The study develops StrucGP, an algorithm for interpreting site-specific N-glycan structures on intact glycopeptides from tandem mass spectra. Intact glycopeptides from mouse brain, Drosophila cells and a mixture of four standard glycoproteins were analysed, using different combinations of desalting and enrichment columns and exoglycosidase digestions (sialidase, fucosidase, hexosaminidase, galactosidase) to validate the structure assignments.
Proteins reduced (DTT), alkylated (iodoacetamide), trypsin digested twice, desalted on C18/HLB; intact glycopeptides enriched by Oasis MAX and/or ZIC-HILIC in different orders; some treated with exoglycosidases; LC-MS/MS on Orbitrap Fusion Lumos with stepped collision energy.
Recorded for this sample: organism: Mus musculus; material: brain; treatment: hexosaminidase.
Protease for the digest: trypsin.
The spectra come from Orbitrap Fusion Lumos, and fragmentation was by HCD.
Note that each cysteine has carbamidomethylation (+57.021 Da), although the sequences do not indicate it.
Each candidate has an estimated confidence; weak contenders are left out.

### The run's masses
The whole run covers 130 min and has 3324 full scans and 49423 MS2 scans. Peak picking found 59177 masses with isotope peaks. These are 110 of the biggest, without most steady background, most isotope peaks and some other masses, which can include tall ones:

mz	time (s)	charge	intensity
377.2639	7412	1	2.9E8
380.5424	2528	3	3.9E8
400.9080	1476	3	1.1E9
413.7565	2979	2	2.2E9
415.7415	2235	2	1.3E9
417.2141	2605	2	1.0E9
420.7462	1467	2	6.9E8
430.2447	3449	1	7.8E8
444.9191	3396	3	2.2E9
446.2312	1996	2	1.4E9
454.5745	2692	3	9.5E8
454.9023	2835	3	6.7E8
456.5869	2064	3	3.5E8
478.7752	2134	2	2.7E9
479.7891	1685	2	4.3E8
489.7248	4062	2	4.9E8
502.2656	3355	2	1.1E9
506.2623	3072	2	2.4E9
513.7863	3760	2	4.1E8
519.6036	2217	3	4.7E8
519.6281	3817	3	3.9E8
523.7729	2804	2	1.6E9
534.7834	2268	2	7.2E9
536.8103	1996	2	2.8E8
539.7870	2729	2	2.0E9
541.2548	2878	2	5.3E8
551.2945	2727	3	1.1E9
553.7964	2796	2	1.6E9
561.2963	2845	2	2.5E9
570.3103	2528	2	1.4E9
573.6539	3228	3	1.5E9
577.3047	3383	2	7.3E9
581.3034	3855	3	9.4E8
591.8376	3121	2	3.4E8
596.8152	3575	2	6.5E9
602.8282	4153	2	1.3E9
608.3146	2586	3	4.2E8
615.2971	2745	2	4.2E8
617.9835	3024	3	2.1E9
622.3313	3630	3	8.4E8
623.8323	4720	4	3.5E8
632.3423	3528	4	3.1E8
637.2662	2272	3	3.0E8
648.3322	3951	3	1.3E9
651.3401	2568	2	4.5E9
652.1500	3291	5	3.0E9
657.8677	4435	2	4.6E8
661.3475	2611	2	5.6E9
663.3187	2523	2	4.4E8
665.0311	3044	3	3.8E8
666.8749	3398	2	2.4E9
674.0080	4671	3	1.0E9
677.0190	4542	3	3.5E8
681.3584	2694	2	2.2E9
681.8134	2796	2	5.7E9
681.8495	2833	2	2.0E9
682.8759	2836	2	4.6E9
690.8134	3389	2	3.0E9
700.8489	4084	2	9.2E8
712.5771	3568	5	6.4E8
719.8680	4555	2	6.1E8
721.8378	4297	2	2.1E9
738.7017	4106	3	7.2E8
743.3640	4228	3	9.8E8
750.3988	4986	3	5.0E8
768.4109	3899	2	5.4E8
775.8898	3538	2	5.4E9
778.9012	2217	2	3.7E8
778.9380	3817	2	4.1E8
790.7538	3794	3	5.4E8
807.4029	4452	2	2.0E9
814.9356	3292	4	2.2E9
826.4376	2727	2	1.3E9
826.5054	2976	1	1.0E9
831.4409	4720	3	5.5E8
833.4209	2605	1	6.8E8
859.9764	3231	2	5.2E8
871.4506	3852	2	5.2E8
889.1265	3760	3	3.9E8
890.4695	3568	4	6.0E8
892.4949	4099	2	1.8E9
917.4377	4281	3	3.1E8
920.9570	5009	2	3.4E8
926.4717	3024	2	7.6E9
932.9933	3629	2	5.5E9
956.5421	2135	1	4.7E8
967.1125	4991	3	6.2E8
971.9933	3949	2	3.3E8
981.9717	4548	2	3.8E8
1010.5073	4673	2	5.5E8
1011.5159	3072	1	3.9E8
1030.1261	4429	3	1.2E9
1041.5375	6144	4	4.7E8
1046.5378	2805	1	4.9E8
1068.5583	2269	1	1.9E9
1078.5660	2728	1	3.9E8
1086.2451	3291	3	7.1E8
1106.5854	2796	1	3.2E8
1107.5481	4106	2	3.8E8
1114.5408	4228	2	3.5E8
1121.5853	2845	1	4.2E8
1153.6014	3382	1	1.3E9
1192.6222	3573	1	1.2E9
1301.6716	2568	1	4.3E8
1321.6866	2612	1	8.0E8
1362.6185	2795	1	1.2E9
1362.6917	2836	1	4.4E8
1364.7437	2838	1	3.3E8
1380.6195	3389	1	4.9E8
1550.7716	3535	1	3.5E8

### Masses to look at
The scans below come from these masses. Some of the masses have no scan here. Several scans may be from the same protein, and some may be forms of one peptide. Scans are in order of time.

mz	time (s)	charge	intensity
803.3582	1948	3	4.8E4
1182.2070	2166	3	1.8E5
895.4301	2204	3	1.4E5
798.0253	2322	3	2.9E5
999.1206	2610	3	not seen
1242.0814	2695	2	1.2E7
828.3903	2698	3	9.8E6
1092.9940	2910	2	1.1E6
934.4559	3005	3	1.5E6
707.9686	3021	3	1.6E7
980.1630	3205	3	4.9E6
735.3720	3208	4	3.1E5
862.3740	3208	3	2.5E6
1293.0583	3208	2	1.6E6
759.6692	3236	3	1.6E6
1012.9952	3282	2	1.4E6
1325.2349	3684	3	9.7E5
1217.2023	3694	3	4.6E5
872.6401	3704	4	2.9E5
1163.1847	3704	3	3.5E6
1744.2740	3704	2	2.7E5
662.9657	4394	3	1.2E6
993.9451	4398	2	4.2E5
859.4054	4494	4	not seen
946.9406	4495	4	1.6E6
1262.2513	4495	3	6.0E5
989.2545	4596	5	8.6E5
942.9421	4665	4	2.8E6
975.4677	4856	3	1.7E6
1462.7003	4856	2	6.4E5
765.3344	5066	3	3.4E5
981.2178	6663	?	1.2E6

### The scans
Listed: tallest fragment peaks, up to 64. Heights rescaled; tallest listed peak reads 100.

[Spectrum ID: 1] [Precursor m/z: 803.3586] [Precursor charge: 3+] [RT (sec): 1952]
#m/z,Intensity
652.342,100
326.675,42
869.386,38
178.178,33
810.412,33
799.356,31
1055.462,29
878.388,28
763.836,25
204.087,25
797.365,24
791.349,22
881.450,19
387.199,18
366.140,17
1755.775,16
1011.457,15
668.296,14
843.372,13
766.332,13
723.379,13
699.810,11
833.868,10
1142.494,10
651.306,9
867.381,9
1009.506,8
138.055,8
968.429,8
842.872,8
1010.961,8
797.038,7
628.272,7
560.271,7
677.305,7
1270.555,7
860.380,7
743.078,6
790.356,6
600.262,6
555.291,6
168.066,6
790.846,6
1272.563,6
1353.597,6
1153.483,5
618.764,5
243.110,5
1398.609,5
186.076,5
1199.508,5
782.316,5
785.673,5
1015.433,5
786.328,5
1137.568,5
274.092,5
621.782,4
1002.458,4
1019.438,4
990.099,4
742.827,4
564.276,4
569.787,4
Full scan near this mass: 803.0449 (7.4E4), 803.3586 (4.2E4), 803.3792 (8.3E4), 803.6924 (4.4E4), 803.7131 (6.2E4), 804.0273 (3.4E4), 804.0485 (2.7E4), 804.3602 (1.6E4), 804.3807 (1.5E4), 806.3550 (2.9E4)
Candidate: SSLSGQSSM(ox)SGQTVSTTDSSTSNR
Assignment confidence: probable, 90%
From: SAM and SH3 domain-containing protein 1 (Sash1, P59808)
Explained peaks:
  564.276 y5
  651.306 y6
  766.332 y7
  867.381 y8
  968.429 y9
  1055.462 y10
  560.271 b6
  1153.483 b12
  1353.597 b14

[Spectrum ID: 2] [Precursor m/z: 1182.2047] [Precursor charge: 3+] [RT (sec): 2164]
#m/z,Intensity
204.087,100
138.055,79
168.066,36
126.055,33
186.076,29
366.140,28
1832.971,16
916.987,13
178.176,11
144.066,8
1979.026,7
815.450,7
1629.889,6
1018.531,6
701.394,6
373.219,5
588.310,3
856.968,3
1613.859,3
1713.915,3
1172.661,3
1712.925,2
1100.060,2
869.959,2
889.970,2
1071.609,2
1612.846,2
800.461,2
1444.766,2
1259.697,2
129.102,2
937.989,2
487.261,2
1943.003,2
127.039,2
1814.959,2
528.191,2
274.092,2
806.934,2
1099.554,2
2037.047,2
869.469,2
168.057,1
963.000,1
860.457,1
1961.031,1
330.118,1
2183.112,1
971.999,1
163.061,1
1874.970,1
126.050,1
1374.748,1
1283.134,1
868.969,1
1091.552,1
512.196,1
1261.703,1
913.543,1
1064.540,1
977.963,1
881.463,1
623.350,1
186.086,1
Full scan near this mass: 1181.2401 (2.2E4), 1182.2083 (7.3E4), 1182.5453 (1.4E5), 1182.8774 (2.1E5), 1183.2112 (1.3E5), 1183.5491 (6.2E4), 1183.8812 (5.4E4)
Candidate: GKANSTGTLVITNPTR plus an N-glycan near 1915 Da; its composition is open
Assignment confidence: probable, 90%
From: Contactin-1 (Cntn1, P12960)
Explained peaks:
  373.219 y3
  487.261 y4
  588.310 y5
  701.394 y6
  800.461 y7
  913.543 y8
  1071.609 y10
  1172.661 y11
  1259.697 y12
  1444.766 y14
  138.055 HexNAc fragment
  144.066 HexNAc fragment
  168.066 HexNAc-2H2O
  186.076 HexNAc-H2O
  204.087 HexNAc
  366.140 HexHexNAc
  512.196 HexHexNAcFuc
  528.191 Hex2HexNAc
  815.450 Y0(2+)
  916.987 Y1(2+)
  1018.531 Y2(2+)
  1091.552 Y2+Fuc(2+)
  1099.554 Y3(2+)
  1629.889 Y0
  1832.971 Y1
  1979.026 Y1+Fuc
  186.086 int(AN)
  1100.060 Y3(2+) isotope

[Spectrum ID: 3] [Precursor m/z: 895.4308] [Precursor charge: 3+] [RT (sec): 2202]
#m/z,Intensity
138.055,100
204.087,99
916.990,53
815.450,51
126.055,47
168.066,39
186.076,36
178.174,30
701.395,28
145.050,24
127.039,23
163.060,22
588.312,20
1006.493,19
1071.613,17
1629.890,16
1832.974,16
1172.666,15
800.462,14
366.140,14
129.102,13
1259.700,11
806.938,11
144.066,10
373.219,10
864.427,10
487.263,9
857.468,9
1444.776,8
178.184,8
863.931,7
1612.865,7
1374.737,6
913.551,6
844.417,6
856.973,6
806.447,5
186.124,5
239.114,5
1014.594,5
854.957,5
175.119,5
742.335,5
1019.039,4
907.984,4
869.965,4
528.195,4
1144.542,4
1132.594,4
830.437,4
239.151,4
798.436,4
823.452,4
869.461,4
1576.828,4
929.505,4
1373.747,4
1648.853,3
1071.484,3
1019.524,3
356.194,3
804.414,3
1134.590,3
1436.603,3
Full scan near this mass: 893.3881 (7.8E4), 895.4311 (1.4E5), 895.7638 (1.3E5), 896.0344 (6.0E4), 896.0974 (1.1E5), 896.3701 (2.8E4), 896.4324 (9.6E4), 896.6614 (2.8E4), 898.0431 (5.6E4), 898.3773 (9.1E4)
Candidate: GKAN(HexNAc2Hex4)STGTLVITNPTR
Assignment confidence: probable, 90%
From: Contactin-1 (Cntn1, P12960)
Explained peaks:
  175.119 y1
  373.219 y3
  487.263 y4
  588.312 y5
  701.395 y6
  800.462 y7
  913.551 y8
  1014.594 y9
  1071.613 y10
  1172.666 y11
  1259.700 y12
  1373.747 y13
  1444.776 y14
  186.124 b2
  830.437 b9
  929.505 b10
  356.194 y3-NH3
  239.151 b3-H2O
  138.055 HexNAc fragment
  144.066 HexNAc fragment
  168.066 HexNAc-2H2O
  186.076 HexNAc-H2O
  204.087 HexNAc
  366.140 HexHexNAc
  528.195 Hex2HexNAc
  815.450 Y0(2+)
  916.990 Y1(2+)
  1629.890 Y0
  1832.974 Y1

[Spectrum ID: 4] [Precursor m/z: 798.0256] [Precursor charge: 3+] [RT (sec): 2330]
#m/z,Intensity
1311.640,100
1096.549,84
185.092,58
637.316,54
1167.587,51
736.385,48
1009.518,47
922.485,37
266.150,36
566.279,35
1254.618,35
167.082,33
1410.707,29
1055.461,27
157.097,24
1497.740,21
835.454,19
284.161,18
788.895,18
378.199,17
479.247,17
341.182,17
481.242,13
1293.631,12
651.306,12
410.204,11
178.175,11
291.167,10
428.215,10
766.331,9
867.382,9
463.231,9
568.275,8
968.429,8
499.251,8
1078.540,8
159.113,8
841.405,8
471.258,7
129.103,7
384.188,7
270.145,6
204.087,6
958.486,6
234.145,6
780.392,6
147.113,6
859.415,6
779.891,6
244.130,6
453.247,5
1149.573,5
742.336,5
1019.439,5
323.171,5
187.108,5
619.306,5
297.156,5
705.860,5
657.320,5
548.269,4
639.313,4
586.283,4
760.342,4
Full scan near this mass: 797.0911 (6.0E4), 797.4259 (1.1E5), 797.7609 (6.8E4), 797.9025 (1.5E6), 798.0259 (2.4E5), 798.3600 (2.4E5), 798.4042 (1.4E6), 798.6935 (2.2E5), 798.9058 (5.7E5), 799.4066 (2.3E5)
Relative to scan 1, the neutral mass is about 16.00 Da lighter. Shared peaks include that scan's y6, y7, y8, y9 and y10.
Candidate: SSLSGQSSMSGQTVSTTDSSTSNR
Assignment confidence: uncertain, 60%
From: SAM and SH3 domain-containing protein 1 (Sash1, P59808), if the peptide is right
Explained peaks:
  651.306 y6
  766.331 y7
  867.382 y8
  968.429 y9
  1055.461 y10
  270.145 b3-H2O

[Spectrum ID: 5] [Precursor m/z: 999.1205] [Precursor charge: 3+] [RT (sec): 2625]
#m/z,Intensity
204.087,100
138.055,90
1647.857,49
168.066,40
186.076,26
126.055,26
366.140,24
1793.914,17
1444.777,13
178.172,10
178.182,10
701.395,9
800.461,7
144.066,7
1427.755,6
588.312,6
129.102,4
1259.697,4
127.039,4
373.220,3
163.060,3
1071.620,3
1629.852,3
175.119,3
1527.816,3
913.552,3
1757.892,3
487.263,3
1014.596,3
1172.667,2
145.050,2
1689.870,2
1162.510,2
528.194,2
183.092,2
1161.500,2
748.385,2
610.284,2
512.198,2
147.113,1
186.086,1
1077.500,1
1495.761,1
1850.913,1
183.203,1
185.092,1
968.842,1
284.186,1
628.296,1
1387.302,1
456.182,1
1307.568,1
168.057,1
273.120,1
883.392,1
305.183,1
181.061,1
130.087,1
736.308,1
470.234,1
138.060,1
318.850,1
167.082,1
Candidate: ANSTGTLVITNPTR plus an N-glycan near 1550 Da; its composition is open, taking the precursor as the M+1 isotope peak
Assignment confidence: probable, 90%
From: Contactin-1 (Cntn1, P12960)
Explained peaks:
  175.119 y1
  373.220 y3
  487.263 y4
  588.312 y5
  701.395 y6
  800.461 y7
  913.552 y8
  1014.596 y9
  1071.620 y10
  1172.667 y11
  1259.697 y12
  186.086 b2
  273.120 b3
  470.234 y4-NH3
  628.296 b7-NH3
  138.055 HexNAc fragment
  144.066 HexNAc fragment
  168.066 HexNAc-2H2O
  186.076 HexNAc-H2O
  204.087 HexNAc
  366.140 HexHexNAc
  512.198 HexHexNAcFuc
  528.194 Hex2HexNAc
  1444.777 Y0
  1647.857 Y1
  1793.914 Y1+Fuc

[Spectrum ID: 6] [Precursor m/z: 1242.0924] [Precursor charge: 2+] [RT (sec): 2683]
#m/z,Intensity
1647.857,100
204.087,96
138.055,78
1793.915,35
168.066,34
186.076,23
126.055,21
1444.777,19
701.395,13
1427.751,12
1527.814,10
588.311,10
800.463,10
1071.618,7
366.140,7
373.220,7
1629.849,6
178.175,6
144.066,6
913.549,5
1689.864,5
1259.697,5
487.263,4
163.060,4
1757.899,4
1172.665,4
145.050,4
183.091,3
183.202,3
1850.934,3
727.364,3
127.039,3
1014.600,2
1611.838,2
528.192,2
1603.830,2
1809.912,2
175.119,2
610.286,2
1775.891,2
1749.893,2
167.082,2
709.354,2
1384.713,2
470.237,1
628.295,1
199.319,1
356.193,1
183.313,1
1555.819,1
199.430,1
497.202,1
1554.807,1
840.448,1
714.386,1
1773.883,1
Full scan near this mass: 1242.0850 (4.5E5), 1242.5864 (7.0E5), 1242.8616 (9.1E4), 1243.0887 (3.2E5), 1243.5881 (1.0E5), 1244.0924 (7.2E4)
Candidate: ANSTGTLVITNPTR carrying about 1038 Da of N-glycan of unsettled composition
Assignment confidence: probable, 90%
From: Contactin-1 (Cntn1, P12960)
Explained peaks:
  175.119 y1
  373.220 y3
  487.263 y4
  588.311 y5
  701.395 y6
  800.463 y7
  913.549 y8
  1014.600 y9
  1071.618 y10
  1172.665 y11
  1259.697 y12
  356.193 y3-NH3
  470.237 y4-NH3
  628.295 b7-NH3
  727.364 b8-NH3
  840.448 b9-NH3
  138.055 HexNAc fragment
  144.066 HexNAc fragment
  168.066 HexNAc-2H2O
  186.076 HexNAc-H2O
  204.087 HexNAc
  366.140 HexHexNAc
  528.192 Hex2HexNAc
  1444.777 Y0
  1647.857 Y1
  1793.915 Y1+Fuc
  1850.934 Y2

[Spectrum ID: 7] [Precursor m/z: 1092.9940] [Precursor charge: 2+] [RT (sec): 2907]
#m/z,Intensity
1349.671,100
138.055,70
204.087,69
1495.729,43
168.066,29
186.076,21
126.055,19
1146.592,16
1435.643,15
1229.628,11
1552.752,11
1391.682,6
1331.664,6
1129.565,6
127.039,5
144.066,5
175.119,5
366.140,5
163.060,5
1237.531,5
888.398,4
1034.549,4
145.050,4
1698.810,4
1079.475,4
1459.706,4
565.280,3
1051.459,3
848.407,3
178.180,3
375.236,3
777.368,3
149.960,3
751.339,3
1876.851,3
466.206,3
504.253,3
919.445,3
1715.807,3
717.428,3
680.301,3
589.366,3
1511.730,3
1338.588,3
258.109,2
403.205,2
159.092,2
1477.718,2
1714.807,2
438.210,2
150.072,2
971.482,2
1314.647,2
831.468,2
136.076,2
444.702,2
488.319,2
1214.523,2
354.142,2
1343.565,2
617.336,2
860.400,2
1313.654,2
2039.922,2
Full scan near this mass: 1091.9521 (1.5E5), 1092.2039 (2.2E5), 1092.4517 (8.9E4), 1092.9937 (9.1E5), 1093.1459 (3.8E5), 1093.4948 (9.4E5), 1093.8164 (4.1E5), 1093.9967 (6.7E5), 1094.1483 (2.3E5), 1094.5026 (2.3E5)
Candidate: WENQTLSLR, glycosylated (about 1038 Da of glycan, composition uncertain)
Assignment confidence: probable, 90%
From: Glutamate receptor ionotropic, NMDA 2A (Grin2a, P35436)
Explained peaks:
  175.119 y1
  375.236 y3
  488.319 y4
  589.366 y5
  717.428 y6
  831.468 y7
  138.055 HexNAc fragment
  144.066 HexNAc fragment
  168.066 HexNAc-2H2O
  186.076 HexNAc-H2O
  204.087 HexNAc
  366.140 HexHexNAc
  1146.592 Y0
  1349.671 Y1
  1495.729 Y1+Fuc
  1552.752 Y2
  1698.810 Y2+Fuc
  1714.807 Y3
  1876.851 Y4
  159.092 imm(W)
  1715.807 Y3 isotope

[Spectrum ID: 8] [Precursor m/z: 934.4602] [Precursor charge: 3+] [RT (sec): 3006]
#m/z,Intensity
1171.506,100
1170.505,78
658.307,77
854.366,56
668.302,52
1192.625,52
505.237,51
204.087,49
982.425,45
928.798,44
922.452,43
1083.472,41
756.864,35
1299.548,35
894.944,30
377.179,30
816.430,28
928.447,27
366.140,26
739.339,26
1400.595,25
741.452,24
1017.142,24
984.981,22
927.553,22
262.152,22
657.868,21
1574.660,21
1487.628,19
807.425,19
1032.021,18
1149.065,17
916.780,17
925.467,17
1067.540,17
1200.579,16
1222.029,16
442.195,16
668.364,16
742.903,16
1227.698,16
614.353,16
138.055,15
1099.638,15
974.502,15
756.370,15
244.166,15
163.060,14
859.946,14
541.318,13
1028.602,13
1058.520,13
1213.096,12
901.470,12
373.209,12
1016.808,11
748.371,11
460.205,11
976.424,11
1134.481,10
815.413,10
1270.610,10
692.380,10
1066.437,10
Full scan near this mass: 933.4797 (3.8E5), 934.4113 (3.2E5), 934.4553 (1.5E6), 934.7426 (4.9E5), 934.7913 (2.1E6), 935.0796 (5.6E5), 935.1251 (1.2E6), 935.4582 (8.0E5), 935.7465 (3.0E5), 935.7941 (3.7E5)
Candidate: TTSKPLISVTAQSSTESTQDAYQDSR
Assignment confidence: secure, 99%
From: Disks large-associated protein 2 (Dlgap2, Q8BJ42)
Explained peaks:
  262.152 y2
  377.179 y3
  505.237 y4
  668.302 y5
  739.339 y6
  854.366 y7
  982.425 y8
  1083.472 y9
  1170.505 y10
  1299.548 y11
  1400.595 y12
  1487.628 y13
  1574.660 y14
  741.452 b7
  927.553 b9
  1028.602 b10
  1099.638 b11
  1227.698 b12
  614.353 b12(2+)
  657.868 b13(2+)
  816.430 b16(2+)
  859.946 b17(2+)
  974.502 b19(2+)
  1032.021 b20(2+)
  1067.540 b21(2+)
  1149.065 b22(2+)
  1213.096 b23(2+)
  1270.610 b24(2+)
  1066.437 y9-NH3
  541.318 b11-H2O(2+)
  692.380 b14-H2O(2+)
  742.903 b15-H2O(2+)
  807.425 b16-H2O(2+)
  901.470 b18-H2O(2+)
  1058.520 b21-H2O(2+)
  928.447 parent-H2O(3+)
  1171.506 y10 isotope

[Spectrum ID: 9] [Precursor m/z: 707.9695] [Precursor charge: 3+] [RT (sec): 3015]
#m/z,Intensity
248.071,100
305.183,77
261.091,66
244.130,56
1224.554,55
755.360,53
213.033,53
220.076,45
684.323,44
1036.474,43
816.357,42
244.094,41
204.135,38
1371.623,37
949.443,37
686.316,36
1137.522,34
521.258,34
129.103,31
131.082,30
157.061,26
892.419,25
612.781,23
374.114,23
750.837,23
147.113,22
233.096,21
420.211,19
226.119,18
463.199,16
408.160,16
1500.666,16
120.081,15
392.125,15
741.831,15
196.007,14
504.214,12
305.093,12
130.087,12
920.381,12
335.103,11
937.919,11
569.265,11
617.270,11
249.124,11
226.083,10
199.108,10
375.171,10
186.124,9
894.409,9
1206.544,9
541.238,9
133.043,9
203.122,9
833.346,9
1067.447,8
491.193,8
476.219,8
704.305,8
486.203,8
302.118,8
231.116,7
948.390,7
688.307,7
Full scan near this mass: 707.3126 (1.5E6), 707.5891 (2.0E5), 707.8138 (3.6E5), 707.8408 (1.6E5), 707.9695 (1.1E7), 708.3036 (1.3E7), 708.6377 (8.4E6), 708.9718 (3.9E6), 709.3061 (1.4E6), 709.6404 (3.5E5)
Candidate: SCSGVMEFSTSGHAYTDTGK
Assignment confidence: secure, 99%
From: Non-selective voltage-gated ion channel VDAC3 (Vdac3, Q5EBQ0)
Explained peaks:
  147.113 y1
  204.135 y2
  305.183 y3
  420.211 y4
  521.258 y5
  684.323 y6
  755.360 y7
  892.419 y8
  949.443 y9
  1036.474 y10
  1137.522 y11
  569.265 y11(2+)
  1224.554 y12
  612.781 y12(2+)
  1371.623 y13
  686.316 y13(2+)
  1500.666 y14
  750.837 y14(2+)
  816.357 y15(2+)
  894.409 y17(2+)
  937.919 y18(2+)
  248.071 b2
  335.103 b3
  392.125 b4
  491.193 b5
  129.103 y1-H2O
  130.087 y1-NH3
  186.124 y2-H2O
  1206.544 y12-H2O
  741.831 y14-H2O(2+)
  374.114 b4-H2O
  220.076 a2
  463.199 a5
  203.122 int(VM-CO)
  226.119 int(SGV-H2O)
  231.116 int(VM)
  233.096 int(ME-CO)
  244.130 int(SGV)
  261.091 int(ME)
  305.093 int(CSG)
  375.171 int(SGVM)
  408.160 int(MEF)
  120.081 imm(F)
  133.043 imm(C(cam))

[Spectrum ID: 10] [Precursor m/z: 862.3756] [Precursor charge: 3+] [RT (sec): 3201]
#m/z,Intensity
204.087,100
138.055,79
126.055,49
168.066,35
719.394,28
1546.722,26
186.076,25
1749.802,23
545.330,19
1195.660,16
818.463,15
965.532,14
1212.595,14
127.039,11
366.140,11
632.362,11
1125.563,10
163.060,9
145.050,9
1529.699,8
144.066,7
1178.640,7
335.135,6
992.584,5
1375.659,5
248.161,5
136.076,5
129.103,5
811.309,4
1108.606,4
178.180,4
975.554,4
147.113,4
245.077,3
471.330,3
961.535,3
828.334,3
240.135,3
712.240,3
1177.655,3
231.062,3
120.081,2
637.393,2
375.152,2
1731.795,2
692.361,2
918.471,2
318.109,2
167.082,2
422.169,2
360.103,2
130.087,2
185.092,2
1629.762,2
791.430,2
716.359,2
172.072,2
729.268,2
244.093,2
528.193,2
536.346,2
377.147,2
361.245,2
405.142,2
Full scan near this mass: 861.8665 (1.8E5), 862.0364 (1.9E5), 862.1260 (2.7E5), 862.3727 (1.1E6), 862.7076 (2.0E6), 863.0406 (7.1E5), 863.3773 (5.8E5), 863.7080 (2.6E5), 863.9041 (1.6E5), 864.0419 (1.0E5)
Candidate: GNYSCFVSSPSITK carrying about 1038 Da of N-glycan of unsettled composition
Assignment confidence: probable, 90%
From: Contactin-1 (Cntn1, P12960)
Explained peaks:
  147.113 y1
  248.161 y2
  361.245 y3
  545.330 y5
  632.362 y6
  719.394 y7
  818.463 y8
  965.532 y9
  1125.563 y10
  1212.595 y11
  1375.659 y12
  172.072 b2
  335.135 b3
  422.169 b4
  729.268 b6
  828.334 b7
  129.103 y1-H2O
  130.087 y1-NH3
  318.109 b3-NH3
  405.142 b4-NH3
  712.240 b6-NH3
  811.309 b7-NH3
  138.055 HexNAc fragment
  144.066 HexNAc fragment
  168.066 HexNAc-2H2O
  186.076 HexNAc-H2O
  204.087 HexNAc
  366.140 HexHexNAc
  528.193 Hex2HexNAc
  1546.722 Y0
  1749.802 Y1
  167.082 int(SP-H2O)
  185.092 int(SP)
  120.081 imm(F)
  136.076 imm(Y)

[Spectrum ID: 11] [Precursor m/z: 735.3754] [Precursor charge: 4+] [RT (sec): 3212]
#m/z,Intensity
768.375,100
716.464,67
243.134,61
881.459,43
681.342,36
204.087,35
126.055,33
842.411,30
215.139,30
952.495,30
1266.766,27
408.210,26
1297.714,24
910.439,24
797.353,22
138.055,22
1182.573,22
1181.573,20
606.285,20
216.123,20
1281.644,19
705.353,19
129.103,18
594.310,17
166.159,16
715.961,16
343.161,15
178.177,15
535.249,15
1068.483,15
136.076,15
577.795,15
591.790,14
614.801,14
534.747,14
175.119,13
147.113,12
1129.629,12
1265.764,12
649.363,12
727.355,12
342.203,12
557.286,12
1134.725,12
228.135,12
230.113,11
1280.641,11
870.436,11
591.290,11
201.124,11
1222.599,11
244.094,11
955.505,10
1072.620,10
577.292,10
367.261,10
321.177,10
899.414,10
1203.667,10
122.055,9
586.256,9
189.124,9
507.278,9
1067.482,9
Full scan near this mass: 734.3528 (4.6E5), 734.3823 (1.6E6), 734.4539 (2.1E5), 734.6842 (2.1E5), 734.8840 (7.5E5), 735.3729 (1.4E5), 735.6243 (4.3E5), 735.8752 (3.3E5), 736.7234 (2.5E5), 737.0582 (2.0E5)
Candidate: IEVQDSSGGTTALRPSASTQALSSSVSSSK
Assignment confidence: probable, 90%
From: DNA damage-binding protein 1 (Ddb1, Q3U1J4)
Explained peaks:
  147.113 y1
  321.177 y3
  408.210 y4
  507.278 y5
  594.310 y6
  681.342 y7
  768.375 y8
  881.459 y9
  952.495 y10
  243.134 b2
  342.203 b3
  129.103 y1-H2O
  870.436 b18-H2O(2+)
  215.139 a2
  343.161 int(VQD)

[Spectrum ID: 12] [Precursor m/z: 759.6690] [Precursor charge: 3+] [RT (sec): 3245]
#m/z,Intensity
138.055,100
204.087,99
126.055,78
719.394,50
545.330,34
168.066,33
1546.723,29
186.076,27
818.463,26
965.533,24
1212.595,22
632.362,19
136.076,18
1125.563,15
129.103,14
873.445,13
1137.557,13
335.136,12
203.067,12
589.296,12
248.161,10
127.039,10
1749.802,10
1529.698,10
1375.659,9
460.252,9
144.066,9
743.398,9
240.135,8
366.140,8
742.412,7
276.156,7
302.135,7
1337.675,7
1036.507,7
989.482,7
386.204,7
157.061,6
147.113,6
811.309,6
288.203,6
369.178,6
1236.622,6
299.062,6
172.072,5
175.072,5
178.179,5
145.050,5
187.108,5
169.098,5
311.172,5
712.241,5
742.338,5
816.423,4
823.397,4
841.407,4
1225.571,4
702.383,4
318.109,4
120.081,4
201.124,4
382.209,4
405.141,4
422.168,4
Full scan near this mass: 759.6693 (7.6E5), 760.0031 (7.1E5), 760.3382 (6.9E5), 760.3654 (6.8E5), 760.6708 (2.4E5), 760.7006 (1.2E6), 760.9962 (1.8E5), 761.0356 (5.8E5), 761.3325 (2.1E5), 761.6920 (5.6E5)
Candidate: GN(HexNAc2Hex2)YSCFVSSPSITK
Assignment confidence: probable, 90%
From: Contactin-1 (Cntn1, P12960)
Explained peaks:
  147.113 y1
  248.161 y2
  545.330 y5
  632.362 y6
  719.394 y7
  818.463 y8
  965.533 y9
  1125.563 y10
  1212.595 y11
  1375.659 y12
  172.072 b2
  335.136 b3
  422.168 b4
  129.103 y1-H2O
  318.109 b3-NH3
  405.141 b4-NH3
  712.241 b6-NH3
  811.309 b7-NH3
  138.055 HexNAc fragment
  144.066 HexNAc fragment
  168.066 HexNAc-2H2O
  186.076 HexNAc-H2O
  204.087 HexNAc
  366.140 HexHexNAc
  1546.723 Y0
  1749.802 Y1
  157.061 int(SS-H2O)
  169.098 int(VS-H2O)
  175.072 int(SS)
  187.108 int(VS)
  201.124 int(SI)
  120.081 imm(F)
  136.076 imm(Y)

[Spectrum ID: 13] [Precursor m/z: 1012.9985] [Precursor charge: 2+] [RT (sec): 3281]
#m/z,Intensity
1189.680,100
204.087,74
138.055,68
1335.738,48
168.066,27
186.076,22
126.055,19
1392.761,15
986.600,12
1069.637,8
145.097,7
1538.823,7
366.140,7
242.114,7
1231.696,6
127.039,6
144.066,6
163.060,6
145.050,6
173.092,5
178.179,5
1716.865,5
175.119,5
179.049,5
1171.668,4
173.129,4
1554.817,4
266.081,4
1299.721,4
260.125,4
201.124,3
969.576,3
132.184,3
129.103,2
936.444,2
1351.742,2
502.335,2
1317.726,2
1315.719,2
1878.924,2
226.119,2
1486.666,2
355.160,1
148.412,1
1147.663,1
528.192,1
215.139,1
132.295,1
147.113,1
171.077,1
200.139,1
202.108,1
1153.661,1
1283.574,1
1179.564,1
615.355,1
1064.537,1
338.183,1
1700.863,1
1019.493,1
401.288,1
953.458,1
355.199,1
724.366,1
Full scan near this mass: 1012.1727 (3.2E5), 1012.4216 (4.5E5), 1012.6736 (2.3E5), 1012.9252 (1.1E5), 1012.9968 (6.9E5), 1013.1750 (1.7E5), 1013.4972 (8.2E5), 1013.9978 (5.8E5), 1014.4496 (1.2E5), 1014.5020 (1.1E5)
Candidate: LSGNLTLLR carrying about 1038 Da of N-glycan of unsettled composition
Assignment confidence: probable, 90%
From: Plexin-A1 (Plxna1, P70206)
Explained peaks:
  175.119 y1
  401.288 y3
  502.335 y4
  201.124 b2
  355.160 b4-NH3
  173.129 a2
  138.055 HexNAc fragment
  144.066 HexNAc fragment
  168.066 HexNAc-2H2O
  186.076 HexNAc-H2O
  204.087 HexNAc
  366.140 HexHexNAc
  528.192 Hex2HexNAc
  986.600 Y0
  1189.680 Y1
  1335.738 Y1+Fuc
  1392.761 Y2
  1538.823 Y2+Fuc
  1554.817 Y3
  1716.865 Y4
  1878.924 Y5
  215.139 int(LT)

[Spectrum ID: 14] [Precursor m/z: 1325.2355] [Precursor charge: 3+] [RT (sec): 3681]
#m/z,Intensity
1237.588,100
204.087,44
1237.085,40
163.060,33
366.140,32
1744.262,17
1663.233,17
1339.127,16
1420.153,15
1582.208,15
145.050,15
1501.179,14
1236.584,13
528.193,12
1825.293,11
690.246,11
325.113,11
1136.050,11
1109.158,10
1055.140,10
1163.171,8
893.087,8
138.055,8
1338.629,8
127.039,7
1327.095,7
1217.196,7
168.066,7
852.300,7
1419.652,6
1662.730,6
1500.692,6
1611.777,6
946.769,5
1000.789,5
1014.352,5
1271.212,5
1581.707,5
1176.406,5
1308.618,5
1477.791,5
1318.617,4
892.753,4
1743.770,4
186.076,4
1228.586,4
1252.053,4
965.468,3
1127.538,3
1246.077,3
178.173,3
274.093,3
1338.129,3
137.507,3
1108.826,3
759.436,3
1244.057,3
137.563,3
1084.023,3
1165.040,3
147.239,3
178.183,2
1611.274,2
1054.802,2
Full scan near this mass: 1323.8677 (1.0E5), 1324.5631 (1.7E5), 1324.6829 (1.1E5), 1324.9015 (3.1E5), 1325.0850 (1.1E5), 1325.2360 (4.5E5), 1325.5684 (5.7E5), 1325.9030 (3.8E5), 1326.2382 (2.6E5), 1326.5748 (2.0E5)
Candidate: unknown

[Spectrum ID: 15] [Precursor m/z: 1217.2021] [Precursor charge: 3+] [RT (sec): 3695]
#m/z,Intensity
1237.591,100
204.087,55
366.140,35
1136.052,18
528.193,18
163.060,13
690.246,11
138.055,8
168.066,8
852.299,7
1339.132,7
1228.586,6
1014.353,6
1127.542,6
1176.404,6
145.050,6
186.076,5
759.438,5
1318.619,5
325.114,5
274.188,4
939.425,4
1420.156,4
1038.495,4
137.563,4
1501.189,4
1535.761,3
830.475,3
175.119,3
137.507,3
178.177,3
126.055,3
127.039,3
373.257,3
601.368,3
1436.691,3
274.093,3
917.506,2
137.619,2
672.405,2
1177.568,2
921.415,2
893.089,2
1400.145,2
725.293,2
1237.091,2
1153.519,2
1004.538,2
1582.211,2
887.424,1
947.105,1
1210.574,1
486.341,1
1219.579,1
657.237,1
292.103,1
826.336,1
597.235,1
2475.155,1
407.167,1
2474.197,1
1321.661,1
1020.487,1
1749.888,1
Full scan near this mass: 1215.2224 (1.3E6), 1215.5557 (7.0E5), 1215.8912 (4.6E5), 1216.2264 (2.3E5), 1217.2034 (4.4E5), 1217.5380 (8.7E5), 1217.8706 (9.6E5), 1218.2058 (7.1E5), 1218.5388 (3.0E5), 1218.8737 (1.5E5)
Candidate: YTCTAQTIVDN(HexNAc2Hex6)SSASADLVVR
Assignment confidence: probable, 90%
From: Contactin-1 (Cntn1, P12960)
Explained peaks:
  175.119 y1
  274.188 y2
  373.257 y3
  486.341 y4
  601.368 y5
  672.405 y6
  759.438 y7
  830.475 y8
  917.506 y9
  1004.538 y10
  597.235 b5
  725.293 b6
  826.336 b7
  939.425 b8
  1038.495 b9
  1153.519 b10
  921.415 b8-H2O
  1020.487 b9-H2O
  138.055 HexNAc fragment
  168.066 HexNAc-2H2O
  186.076 HexNAc-H2O
  204.087 HexNAc
  366.140 HexHexNAc
  528.193 Hex2HexNAc
  893.089 Y2(3+)
  947.105 Y3(3+)
  1136.052 Y0(2+)
  1237.591 Y1(2+)
  1339.132 Y2(2+)
  1420.156 Y3(2+)
  1501.189 Y4(2+)
  1582.211 Y5(2+)
  2474.197 Y1

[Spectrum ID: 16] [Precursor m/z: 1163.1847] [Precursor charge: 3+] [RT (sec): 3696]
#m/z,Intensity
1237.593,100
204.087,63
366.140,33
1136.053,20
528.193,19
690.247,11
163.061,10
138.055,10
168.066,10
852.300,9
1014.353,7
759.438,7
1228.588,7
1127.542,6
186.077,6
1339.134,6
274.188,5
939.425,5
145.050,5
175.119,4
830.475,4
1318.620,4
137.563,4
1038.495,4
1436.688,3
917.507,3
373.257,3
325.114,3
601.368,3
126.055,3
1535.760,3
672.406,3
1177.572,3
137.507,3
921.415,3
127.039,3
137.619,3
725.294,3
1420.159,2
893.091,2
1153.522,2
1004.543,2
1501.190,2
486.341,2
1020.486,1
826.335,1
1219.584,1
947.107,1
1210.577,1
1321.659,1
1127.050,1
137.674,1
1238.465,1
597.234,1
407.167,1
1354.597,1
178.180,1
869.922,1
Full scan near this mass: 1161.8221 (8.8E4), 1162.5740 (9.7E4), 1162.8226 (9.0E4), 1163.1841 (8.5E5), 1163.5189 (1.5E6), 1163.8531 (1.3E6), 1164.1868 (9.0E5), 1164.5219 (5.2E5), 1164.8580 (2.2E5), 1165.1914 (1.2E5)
Candidate: YTCTAQTIVDNSSASADLVVR with an N-glycan of about 1216 Da, composition not settled
Assignment confidence: probable, 90%
From: Contactin-1 (Cntn1, P12960)
Explained peaks:
  175.119 y1
  274.188 y2
  373.257 y3
  486.341 y4
  601.368 y5
  672.406 y6
  759.438 y7
  830.475 y8
  917.507 y9
  1004.543 y10
  597.234 b5
  725.294 b6
  826.335 b7
  939.425 b8
  1038.495 b9
  1153.522 b10
  1354.597 b12
  921.415 b8-H2O
  1020.486 b9-H2O
  138.055 HexNAc fragment
  168.066 HexNAc-2H2O
  186.077 HexNAc-H2O
  204.087 HexNAc
  366.140 HexHexNAc
  528.193 Hex2HexNAc
  893.091 Y2(3+)
  947.107 Y3(3+)
  1136.053 Y0(2+)
  1237.593 Y1(2+)
  1339.134 Y2(2+)
  1420.159 Y3(2+)
  1501.190 Y4(2+)

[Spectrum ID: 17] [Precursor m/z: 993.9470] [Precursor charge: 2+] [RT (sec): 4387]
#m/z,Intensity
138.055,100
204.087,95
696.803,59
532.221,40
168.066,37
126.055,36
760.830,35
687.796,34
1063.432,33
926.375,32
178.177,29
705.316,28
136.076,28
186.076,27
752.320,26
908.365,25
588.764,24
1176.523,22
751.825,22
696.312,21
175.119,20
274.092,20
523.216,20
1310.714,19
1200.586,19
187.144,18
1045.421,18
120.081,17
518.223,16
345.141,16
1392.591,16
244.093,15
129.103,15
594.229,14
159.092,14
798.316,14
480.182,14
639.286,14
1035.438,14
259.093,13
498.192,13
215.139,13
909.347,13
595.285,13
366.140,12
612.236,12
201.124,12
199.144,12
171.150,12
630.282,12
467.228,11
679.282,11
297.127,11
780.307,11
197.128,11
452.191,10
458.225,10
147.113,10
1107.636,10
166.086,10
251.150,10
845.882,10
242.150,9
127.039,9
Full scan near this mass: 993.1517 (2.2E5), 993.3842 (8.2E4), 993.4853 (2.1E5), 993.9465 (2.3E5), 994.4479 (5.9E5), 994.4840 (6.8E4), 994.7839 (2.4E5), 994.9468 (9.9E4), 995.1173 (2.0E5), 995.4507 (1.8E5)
Candidate: EGSSHNWQHITDQIGMF
Assignment confidence: secure, 99%
From: Aspartate aminotransferase, mitochondrial (Got2, P05202)
Explained peaks:
  166.086 y1
  297.127 y2
  467.228 y4
  595.285 y5
  498.192 b5
  612.236 b6
  798.316 b7
  926.375 b8
  1063.432 b9
  532.221 b9(2+)
  1176.523 b10
  588.764 b10(2+)
  639.286 b11(2+)
  1392.591 b12
  696.803 b12(2+)
  760.830 b13(2+)
  845.882 b15(2+)
  480.182 b5-H2O
  594.229 b6-H2O
  780.307 b7-H2O
  908.365 b8-H2O
  909.347 b8-NH3
  1045.421 b9-H2O
  523.216 b9-H2O(2+)
  630.282 b11-H2O(2+)
  687.796 b12-H2O(2+)
  751.825 b13-H2O(2+)
  752.320 b13-NH3(2+)
  1035.438 a9
  187.144 int(IT-CO)
  197.128 int(IT-H2O)
  215.139 int(IT)
  242.150 int(QI)
  244.093 int(DQ)
  251.150 int(HI)
  345.141 int(TDQ)
  458.225 int(ITDQ)
  120.081 imm(F)
  159.092 imm(W)

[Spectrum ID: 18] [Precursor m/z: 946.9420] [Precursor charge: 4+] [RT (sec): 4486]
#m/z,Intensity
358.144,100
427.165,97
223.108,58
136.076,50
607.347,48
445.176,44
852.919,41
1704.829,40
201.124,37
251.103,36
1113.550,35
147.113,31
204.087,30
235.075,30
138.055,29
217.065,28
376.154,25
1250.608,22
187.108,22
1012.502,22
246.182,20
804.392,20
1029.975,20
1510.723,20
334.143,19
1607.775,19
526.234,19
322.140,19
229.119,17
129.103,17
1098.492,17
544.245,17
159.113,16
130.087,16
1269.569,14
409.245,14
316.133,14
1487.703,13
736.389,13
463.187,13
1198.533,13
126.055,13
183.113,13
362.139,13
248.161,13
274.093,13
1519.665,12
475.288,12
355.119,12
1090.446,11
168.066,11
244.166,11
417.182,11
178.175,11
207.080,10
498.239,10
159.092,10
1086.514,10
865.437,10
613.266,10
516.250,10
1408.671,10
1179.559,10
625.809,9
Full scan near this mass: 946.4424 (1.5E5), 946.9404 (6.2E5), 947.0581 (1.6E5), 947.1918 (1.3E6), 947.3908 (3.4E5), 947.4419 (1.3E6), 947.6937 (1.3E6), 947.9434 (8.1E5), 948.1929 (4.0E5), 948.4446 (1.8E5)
Candidate: EVM(ox)SVSYASTNLEWLHGCPPPYHTFEEPTYVK
Assignment confidence: secure, 99%
From: Cytochrome c oxidase subunit 1 (Mtco1, P00397)
Explained peaks:
  147.113 y1
  246.182 y2
  409.245 y3
  607.347 y5
  736.389 y6
  865.437 y7
  1012.502 y8
  1113.550 y9
  1250.608 y10
  625.809 y10(2+)
  1510.723 y12
  1607.775 y13
  804.392 y13(2+)
  1704.829 y14
  852.919 y14(2+)
  1029.975 y17(2+)
  1086.514 y18(2+)
  1179.559 y19(2+)
  229.119 b2
  376.154 b3
  463.187 b4
  129.103 y1-H2O
  130.087 y1-NH3
  498.239 y8-NH3(2+)
  358.144 b3-H2O
  445.176 b4-H2O
  544.245 b5-H2O
  201.124 a2
  159.113 int(SV-CO)
  187.108 int(SV)
  207.080 int(M(ox)S-CO)
  217.065 int(M(ox)S-H2O)
  223.108 int(SY-CO)
  235.075 int(M(ox)S)
  251.103 int(SY)
  316.133 int(VM(ox)S-H2O)
  322.140 int(SYA)
  334.143 int(VM(ox)S)
  355.119 int(HGC)
  136.076 imm(Y)
  159.092 imm(W)

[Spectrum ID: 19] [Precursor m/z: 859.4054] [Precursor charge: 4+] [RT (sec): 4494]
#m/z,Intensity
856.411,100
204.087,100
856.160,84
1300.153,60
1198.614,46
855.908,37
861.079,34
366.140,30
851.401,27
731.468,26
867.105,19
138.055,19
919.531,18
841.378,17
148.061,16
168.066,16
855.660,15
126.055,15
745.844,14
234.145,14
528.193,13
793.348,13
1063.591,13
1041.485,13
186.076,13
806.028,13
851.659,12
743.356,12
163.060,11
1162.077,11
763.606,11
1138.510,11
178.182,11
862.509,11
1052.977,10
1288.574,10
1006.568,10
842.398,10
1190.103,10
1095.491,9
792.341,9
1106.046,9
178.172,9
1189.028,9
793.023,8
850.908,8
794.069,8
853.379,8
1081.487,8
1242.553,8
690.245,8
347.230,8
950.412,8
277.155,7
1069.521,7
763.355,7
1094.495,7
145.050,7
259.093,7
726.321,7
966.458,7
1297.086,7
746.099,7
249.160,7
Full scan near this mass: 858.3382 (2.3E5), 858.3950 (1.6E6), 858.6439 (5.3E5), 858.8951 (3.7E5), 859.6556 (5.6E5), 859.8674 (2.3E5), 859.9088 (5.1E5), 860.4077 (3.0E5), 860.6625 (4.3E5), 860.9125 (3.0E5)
Candidate: no peptide assigned

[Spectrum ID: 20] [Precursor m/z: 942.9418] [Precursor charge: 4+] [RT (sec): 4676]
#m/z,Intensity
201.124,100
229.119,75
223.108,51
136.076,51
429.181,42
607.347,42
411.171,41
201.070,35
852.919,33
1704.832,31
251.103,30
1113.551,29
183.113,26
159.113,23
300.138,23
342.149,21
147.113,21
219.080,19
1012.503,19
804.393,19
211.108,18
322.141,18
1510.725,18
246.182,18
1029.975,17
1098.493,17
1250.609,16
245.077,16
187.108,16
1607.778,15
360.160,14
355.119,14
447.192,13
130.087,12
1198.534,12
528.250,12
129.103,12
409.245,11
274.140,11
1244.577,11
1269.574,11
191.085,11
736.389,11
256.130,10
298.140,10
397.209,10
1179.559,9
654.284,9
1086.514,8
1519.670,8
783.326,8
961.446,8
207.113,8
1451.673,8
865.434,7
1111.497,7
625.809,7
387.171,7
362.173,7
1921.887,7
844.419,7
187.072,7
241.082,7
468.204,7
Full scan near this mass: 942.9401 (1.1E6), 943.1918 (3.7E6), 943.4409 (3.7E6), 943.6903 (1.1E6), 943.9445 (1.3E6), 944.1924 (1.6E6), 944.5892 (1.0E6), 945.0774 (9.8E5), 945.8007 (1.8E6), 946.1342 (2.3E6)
Compared with scan 18, the neutral mass is about 16.00 Da lighter. Shared peaks include scan 18's y12, y13, y13(2+), y14, y14(2+), y17(2+), y18(2+) and y19(2+). Moved by the same mass: that scan's b3 to 360.160, b4 to 447.192.
Candidate: EVMSVSYASTNLEWLHGCPPPYHTFEEPTYVK
Assignment confidence: secure, 99%
From: Cytochrome c oxidase subunit 1 (Mtco1, P00397)
Explained peaks:
  147.113 y1
  246.182 y2
  409.245 y3
  607.347 y5
  736.389 y6
  865.434 y7
  1012.503 y8
  1113.551 y9
  1250.609 y10
  625.809 y10(2+)
  1510.725 y12
  1607.778 y13
  804.393 y13(2+)
  1704.832 y14
  852.919 y14(2+)
  1921.887 y16
  961.446 y16(2+)
  1029.975 y17(2+)
  1086.514 y18(2+)
  1179.559 y19(2+)
  1451.673 y24(2+)
  229.119 b2
  360.160 b3
  447.192 b4
  129.103 y1-H2O
  130.087 y1-NH3
  211.108 b2-H2O
  342.149 b3-H2O
  429.181 b4-H2O
  528.250 b5-H2O
  201.124 a2
  159.113 int(SV-CO)
  187.108 int(SV)
  191.085 int(MS-CO)
  201.070 int(MS-H2O)
  219.080 int(MS)
  223.108 int(SY-CO)
  251.103 int(SY)
  256.130 int(SVS-H2O)
  274.140 int(SVS)
  322.141 int(SYA)
  355.119 int(HGC)
  362.173 int(PTY)
  468.204 int(LHGC)
  136.076 imm(Y)

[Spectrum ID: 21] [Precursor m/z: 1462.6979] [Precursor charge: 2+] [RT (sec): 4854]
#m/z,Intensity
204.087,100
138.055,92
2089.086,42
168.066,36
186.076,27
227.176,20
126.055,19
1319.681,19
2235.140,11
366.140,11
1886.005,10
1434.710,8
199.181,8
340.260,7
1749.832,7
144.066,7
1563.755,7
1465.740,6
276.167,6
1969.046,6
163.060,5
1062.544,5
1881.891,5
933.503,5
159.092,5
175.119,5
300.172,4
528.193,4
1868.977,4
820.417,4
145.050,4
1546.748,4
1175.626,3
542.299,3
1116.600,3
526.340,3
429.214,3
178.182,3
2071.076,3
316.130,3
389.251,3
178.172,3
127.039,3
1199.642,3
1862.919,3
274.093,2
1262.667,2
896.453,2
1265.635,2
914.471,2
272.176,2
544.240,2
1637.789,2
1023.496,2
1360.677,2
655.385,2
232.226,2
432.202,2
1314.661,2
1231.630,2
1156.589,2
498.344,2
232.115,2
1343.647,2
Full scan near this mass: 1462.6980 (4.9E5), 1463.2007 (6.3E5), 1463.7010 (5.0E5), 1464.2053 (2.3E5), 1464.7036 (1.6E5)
Candidate: ILIWEDGSLEINN(HexNAc2Hex3Fuc1)ITR
Assignment confidence: probable, 90%
From: Contactin-1 (Cntn1, P12960)
Explained peaks:
  175.119 y1
  276.167 y2
  389.251 y3
  1116.600 y10
  1231.630 y11
  1360.677 y12
  1546.748 y13
  227.176 b2
  340.260 b3
  526.340 b4
  655.385 b5
  914.471 b8
  1156.589 b10
  1343.647 y12-NH3
  896.453 b8-H2O
  199.181 a2
  498.344 a4
  138.055 HexNAc fragment
  144.066 HexNAc fragment
  168.066 HexNAc-2H2O
  186.076 HexNAc-H2O
  204.087 HexNAc
  366.140 HexHexNAc
  528.193 Hex2HexNAc
  1886.005 Y0
  2089.086 Y1
  2235.140 Y1+Fuc
  272.176 int(IW-CO)
  300.172 int(IW)
  316.130 int(WE)
  429.214 int(IWE)
  542.299 int(LIWE)
  544.240 int(IWED)
  159.092 imm(W)

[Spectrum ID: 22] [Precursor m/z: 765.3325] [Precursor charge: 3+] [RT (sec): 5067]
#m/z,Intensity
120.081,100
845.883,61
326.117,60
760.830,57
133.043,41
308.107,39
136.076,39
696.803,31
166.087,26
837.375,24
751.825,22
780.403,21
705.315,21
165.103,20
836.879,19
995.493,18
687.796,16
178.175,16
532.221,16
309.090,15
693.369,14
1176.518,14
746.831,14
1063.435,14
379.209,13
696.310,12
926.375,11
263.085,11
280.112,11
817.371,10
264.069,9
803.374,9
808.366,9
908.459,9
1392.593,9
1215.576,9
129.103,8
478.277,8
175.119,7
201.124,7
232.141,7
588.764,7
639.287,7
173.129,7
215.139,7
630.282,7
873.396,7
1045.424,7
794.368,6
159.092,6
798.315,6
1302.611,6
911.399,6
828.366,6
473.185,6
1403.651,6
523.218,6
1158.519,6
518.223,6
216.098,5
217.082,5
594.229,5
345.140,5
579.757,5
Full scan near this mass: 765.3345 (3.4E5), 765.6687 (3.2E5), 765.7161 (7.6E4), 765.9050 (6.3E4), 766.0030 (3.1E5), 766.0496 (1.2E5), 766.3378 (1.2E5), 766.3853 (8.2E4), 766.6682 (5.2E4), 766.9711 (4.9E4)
Relative to scan 17, the neutral mass is about 307.10 Da heavier. The peaks in common include scan 17's b10, b10(2+), b11(2+), b12, b12(2+), b13(2+), b15(2+) and y1.
Candidate: EGSSHNWQHITDQIGMFCF
Assignment confidence: secure, 99%
From: Aspartate aminotransferase, mitochondrial (Got2, P05202)
Explained peaks:
  166.087 y1
  326.117 y2
  473.185 y3
  798.315 b7
  926.375 b8
  1063.435 b9
  532.221 b9(2+)
  1176.518 b10
  588.764 b10(2+)
  639.287 b11(2+)
  1392.593 b12
  696.803 b12(2+)
  760.830 b13(2+)
  817.371 b14(2+)
  845.883 b15(2+)
  911.399 b16(2+)
  308.107 y2-H2O
  594.229 b6-H2O
  1045.424 b9-H2O
  523.218 b9-H2O(2+)
  1158.519 b10-H2O
  579.757 b10-H2O(2+)
  630.282 b11-H2O(2+)
  687.796 b12-H2O(2+)
  751.825 b13-H2O(2+)
  808.366 b14-H2O(2+)
  836.879 b15-H2O(2+)
  837.375 b15-NH3(2+)
  215.139 int(IT)
  217.082 int(TD)
  345.140 int(TDQ)
  379.209 int(QHI)
  120.081 imm(F)
  133.043 imm(C(cam))
  159.092 imm(W)

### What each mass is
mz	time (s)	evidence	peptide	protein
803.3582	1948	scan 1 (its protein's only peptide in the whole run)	SSLSGQSSM(ox)SGQTVSTTDSSTSNR	Sash1 (rests on one peptide)
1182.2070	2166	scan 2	GKANSTGTLVITNPTR plus an N-glycan near 1915 Da; its composition is open	Cntn1
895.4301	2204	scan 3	GKAN(HexNAc2Hex4)STGTLVITNPTR	Cntn1
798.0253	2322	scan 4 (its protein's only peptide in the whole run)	SSLSGQSSMSGQTVSTTDSSTSNR (uncertain)	Sash1, if the peptide is right (rests on one peptide)
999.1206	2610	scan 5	ANSTGTLVITNPTR with an N-glycan of about 1550 Da, composition not settled, taking the precursor as the M+1 isotope peak	Cntn1
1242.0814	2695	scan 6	ANSTGTLVITNPTR, glycosylated (about 1038 Da of glycan, composition uncertain)	Cntn1
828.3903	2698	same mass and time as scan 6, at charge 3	ANSTGTLVITNPTR, glycosylated (about 1038 Da of glycan, composition uncertain)	Cntn1
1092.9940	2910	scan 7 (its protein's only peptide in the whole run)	WENQTLSLR, glycosylated (about 1038 Da of glycan, composition uncertain)	Grin2a (rests on one peptide)
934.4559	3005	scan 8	TTSKPLISVTAQSSTESTQDAYQDSR	Dlgap2
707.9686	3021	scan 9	SCSGVMEFSTSGHAYTDTGK	Vdac3
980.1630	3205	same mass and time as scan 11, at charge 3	IEVQDSSGGTTALRPSASTQALSSSVSSSK	Ddb1
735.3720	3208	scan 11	IEVQDSSGGTTALRPSASTQALSSSVSSSK	Ddb1
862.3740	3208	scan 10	GNYSCFVSSPSITK carrying about 1038 Da of N-glycan of unsettled composition	Cntn1
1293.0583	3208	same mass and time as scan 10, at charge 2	GNYSCFVSSPSITK with an N-glycan of about 1038 Da, composition not settled	Cntn1
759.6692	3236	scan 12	GN(HexNAc2Hex2)YSCFVSSPSITK	Cntn1
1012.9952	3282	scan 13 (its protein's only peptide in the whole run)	LSGNLTLLR plus an N-glycan near 1038 Da; its composition is open	Plxna1 (rests on one peptide)
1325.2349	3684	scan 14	unassigned	-
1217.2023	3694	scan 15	YTCTAQTIVDN(HexNAc2Hex6)SSASADLVVR	Cntn1
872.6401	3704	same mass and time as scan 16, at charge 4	YTCTAQTIVDNSSASADLVVR carrying about 1216 Da of N-glycan of unsettled composition	Cntn1
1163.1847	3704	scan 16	YTCTAQTIVDNSSASADLVVR carrying about 1216 Da of N-glycan of unsettled composition	Cntn1
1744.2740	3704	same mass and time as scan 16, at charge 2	YTCTAQTIVDNSSASADLVVR, glycosylated (about 1216 Da of glycan, composition uncertain)	Cntn1
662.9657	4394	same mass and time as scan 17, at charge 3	EGSSHNWQHITDQIGMF	Got2
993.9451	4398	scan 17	EGSSHNWQHITDQIGMF	Got2
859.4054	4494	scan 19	unassigned	-
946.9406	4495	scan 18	EVM(ox)SVSYASTNLEWLHGCPPPYHTFEEPTYVK	Mtco1
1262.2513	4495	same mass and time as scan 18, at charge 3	EVM(ox)SVSYASTNLEWLHGCPPPYHTFEEPTYVK	Mtco1
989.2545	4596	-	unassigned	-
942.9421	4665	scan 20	EVMSVSYASTNLEWLHGCPPPYHTFEEPTYVK	Mtco1
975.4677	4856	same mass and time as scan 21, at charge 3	ILIWEDGSLEINN(HexNAc2Hex3Fuc1)ITR	Cntn1
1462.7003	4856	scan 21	ILIWEDGSLEINN(HexNAc2Hex3Fuc1)ITR	Cntn1
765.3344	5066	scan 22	EGSSHNWQHITDQIGMFCF	Got2
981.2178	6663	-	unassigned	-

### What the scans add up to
- Scans 2, 3, 5, 6, 10, 12, 15, 16 and 21: 5 peptides of Contactin-1 (Cntn1, P12960). These scans cover residues 207-220, 461-476, 491-506 and 583-603 of its 1020 residues.
- Scans 17 and 22: 2 peptides of Aspartate aminotransferase, mitochondrial (Got2, P05202). These scans cover residues 365-383 of its 430 residues.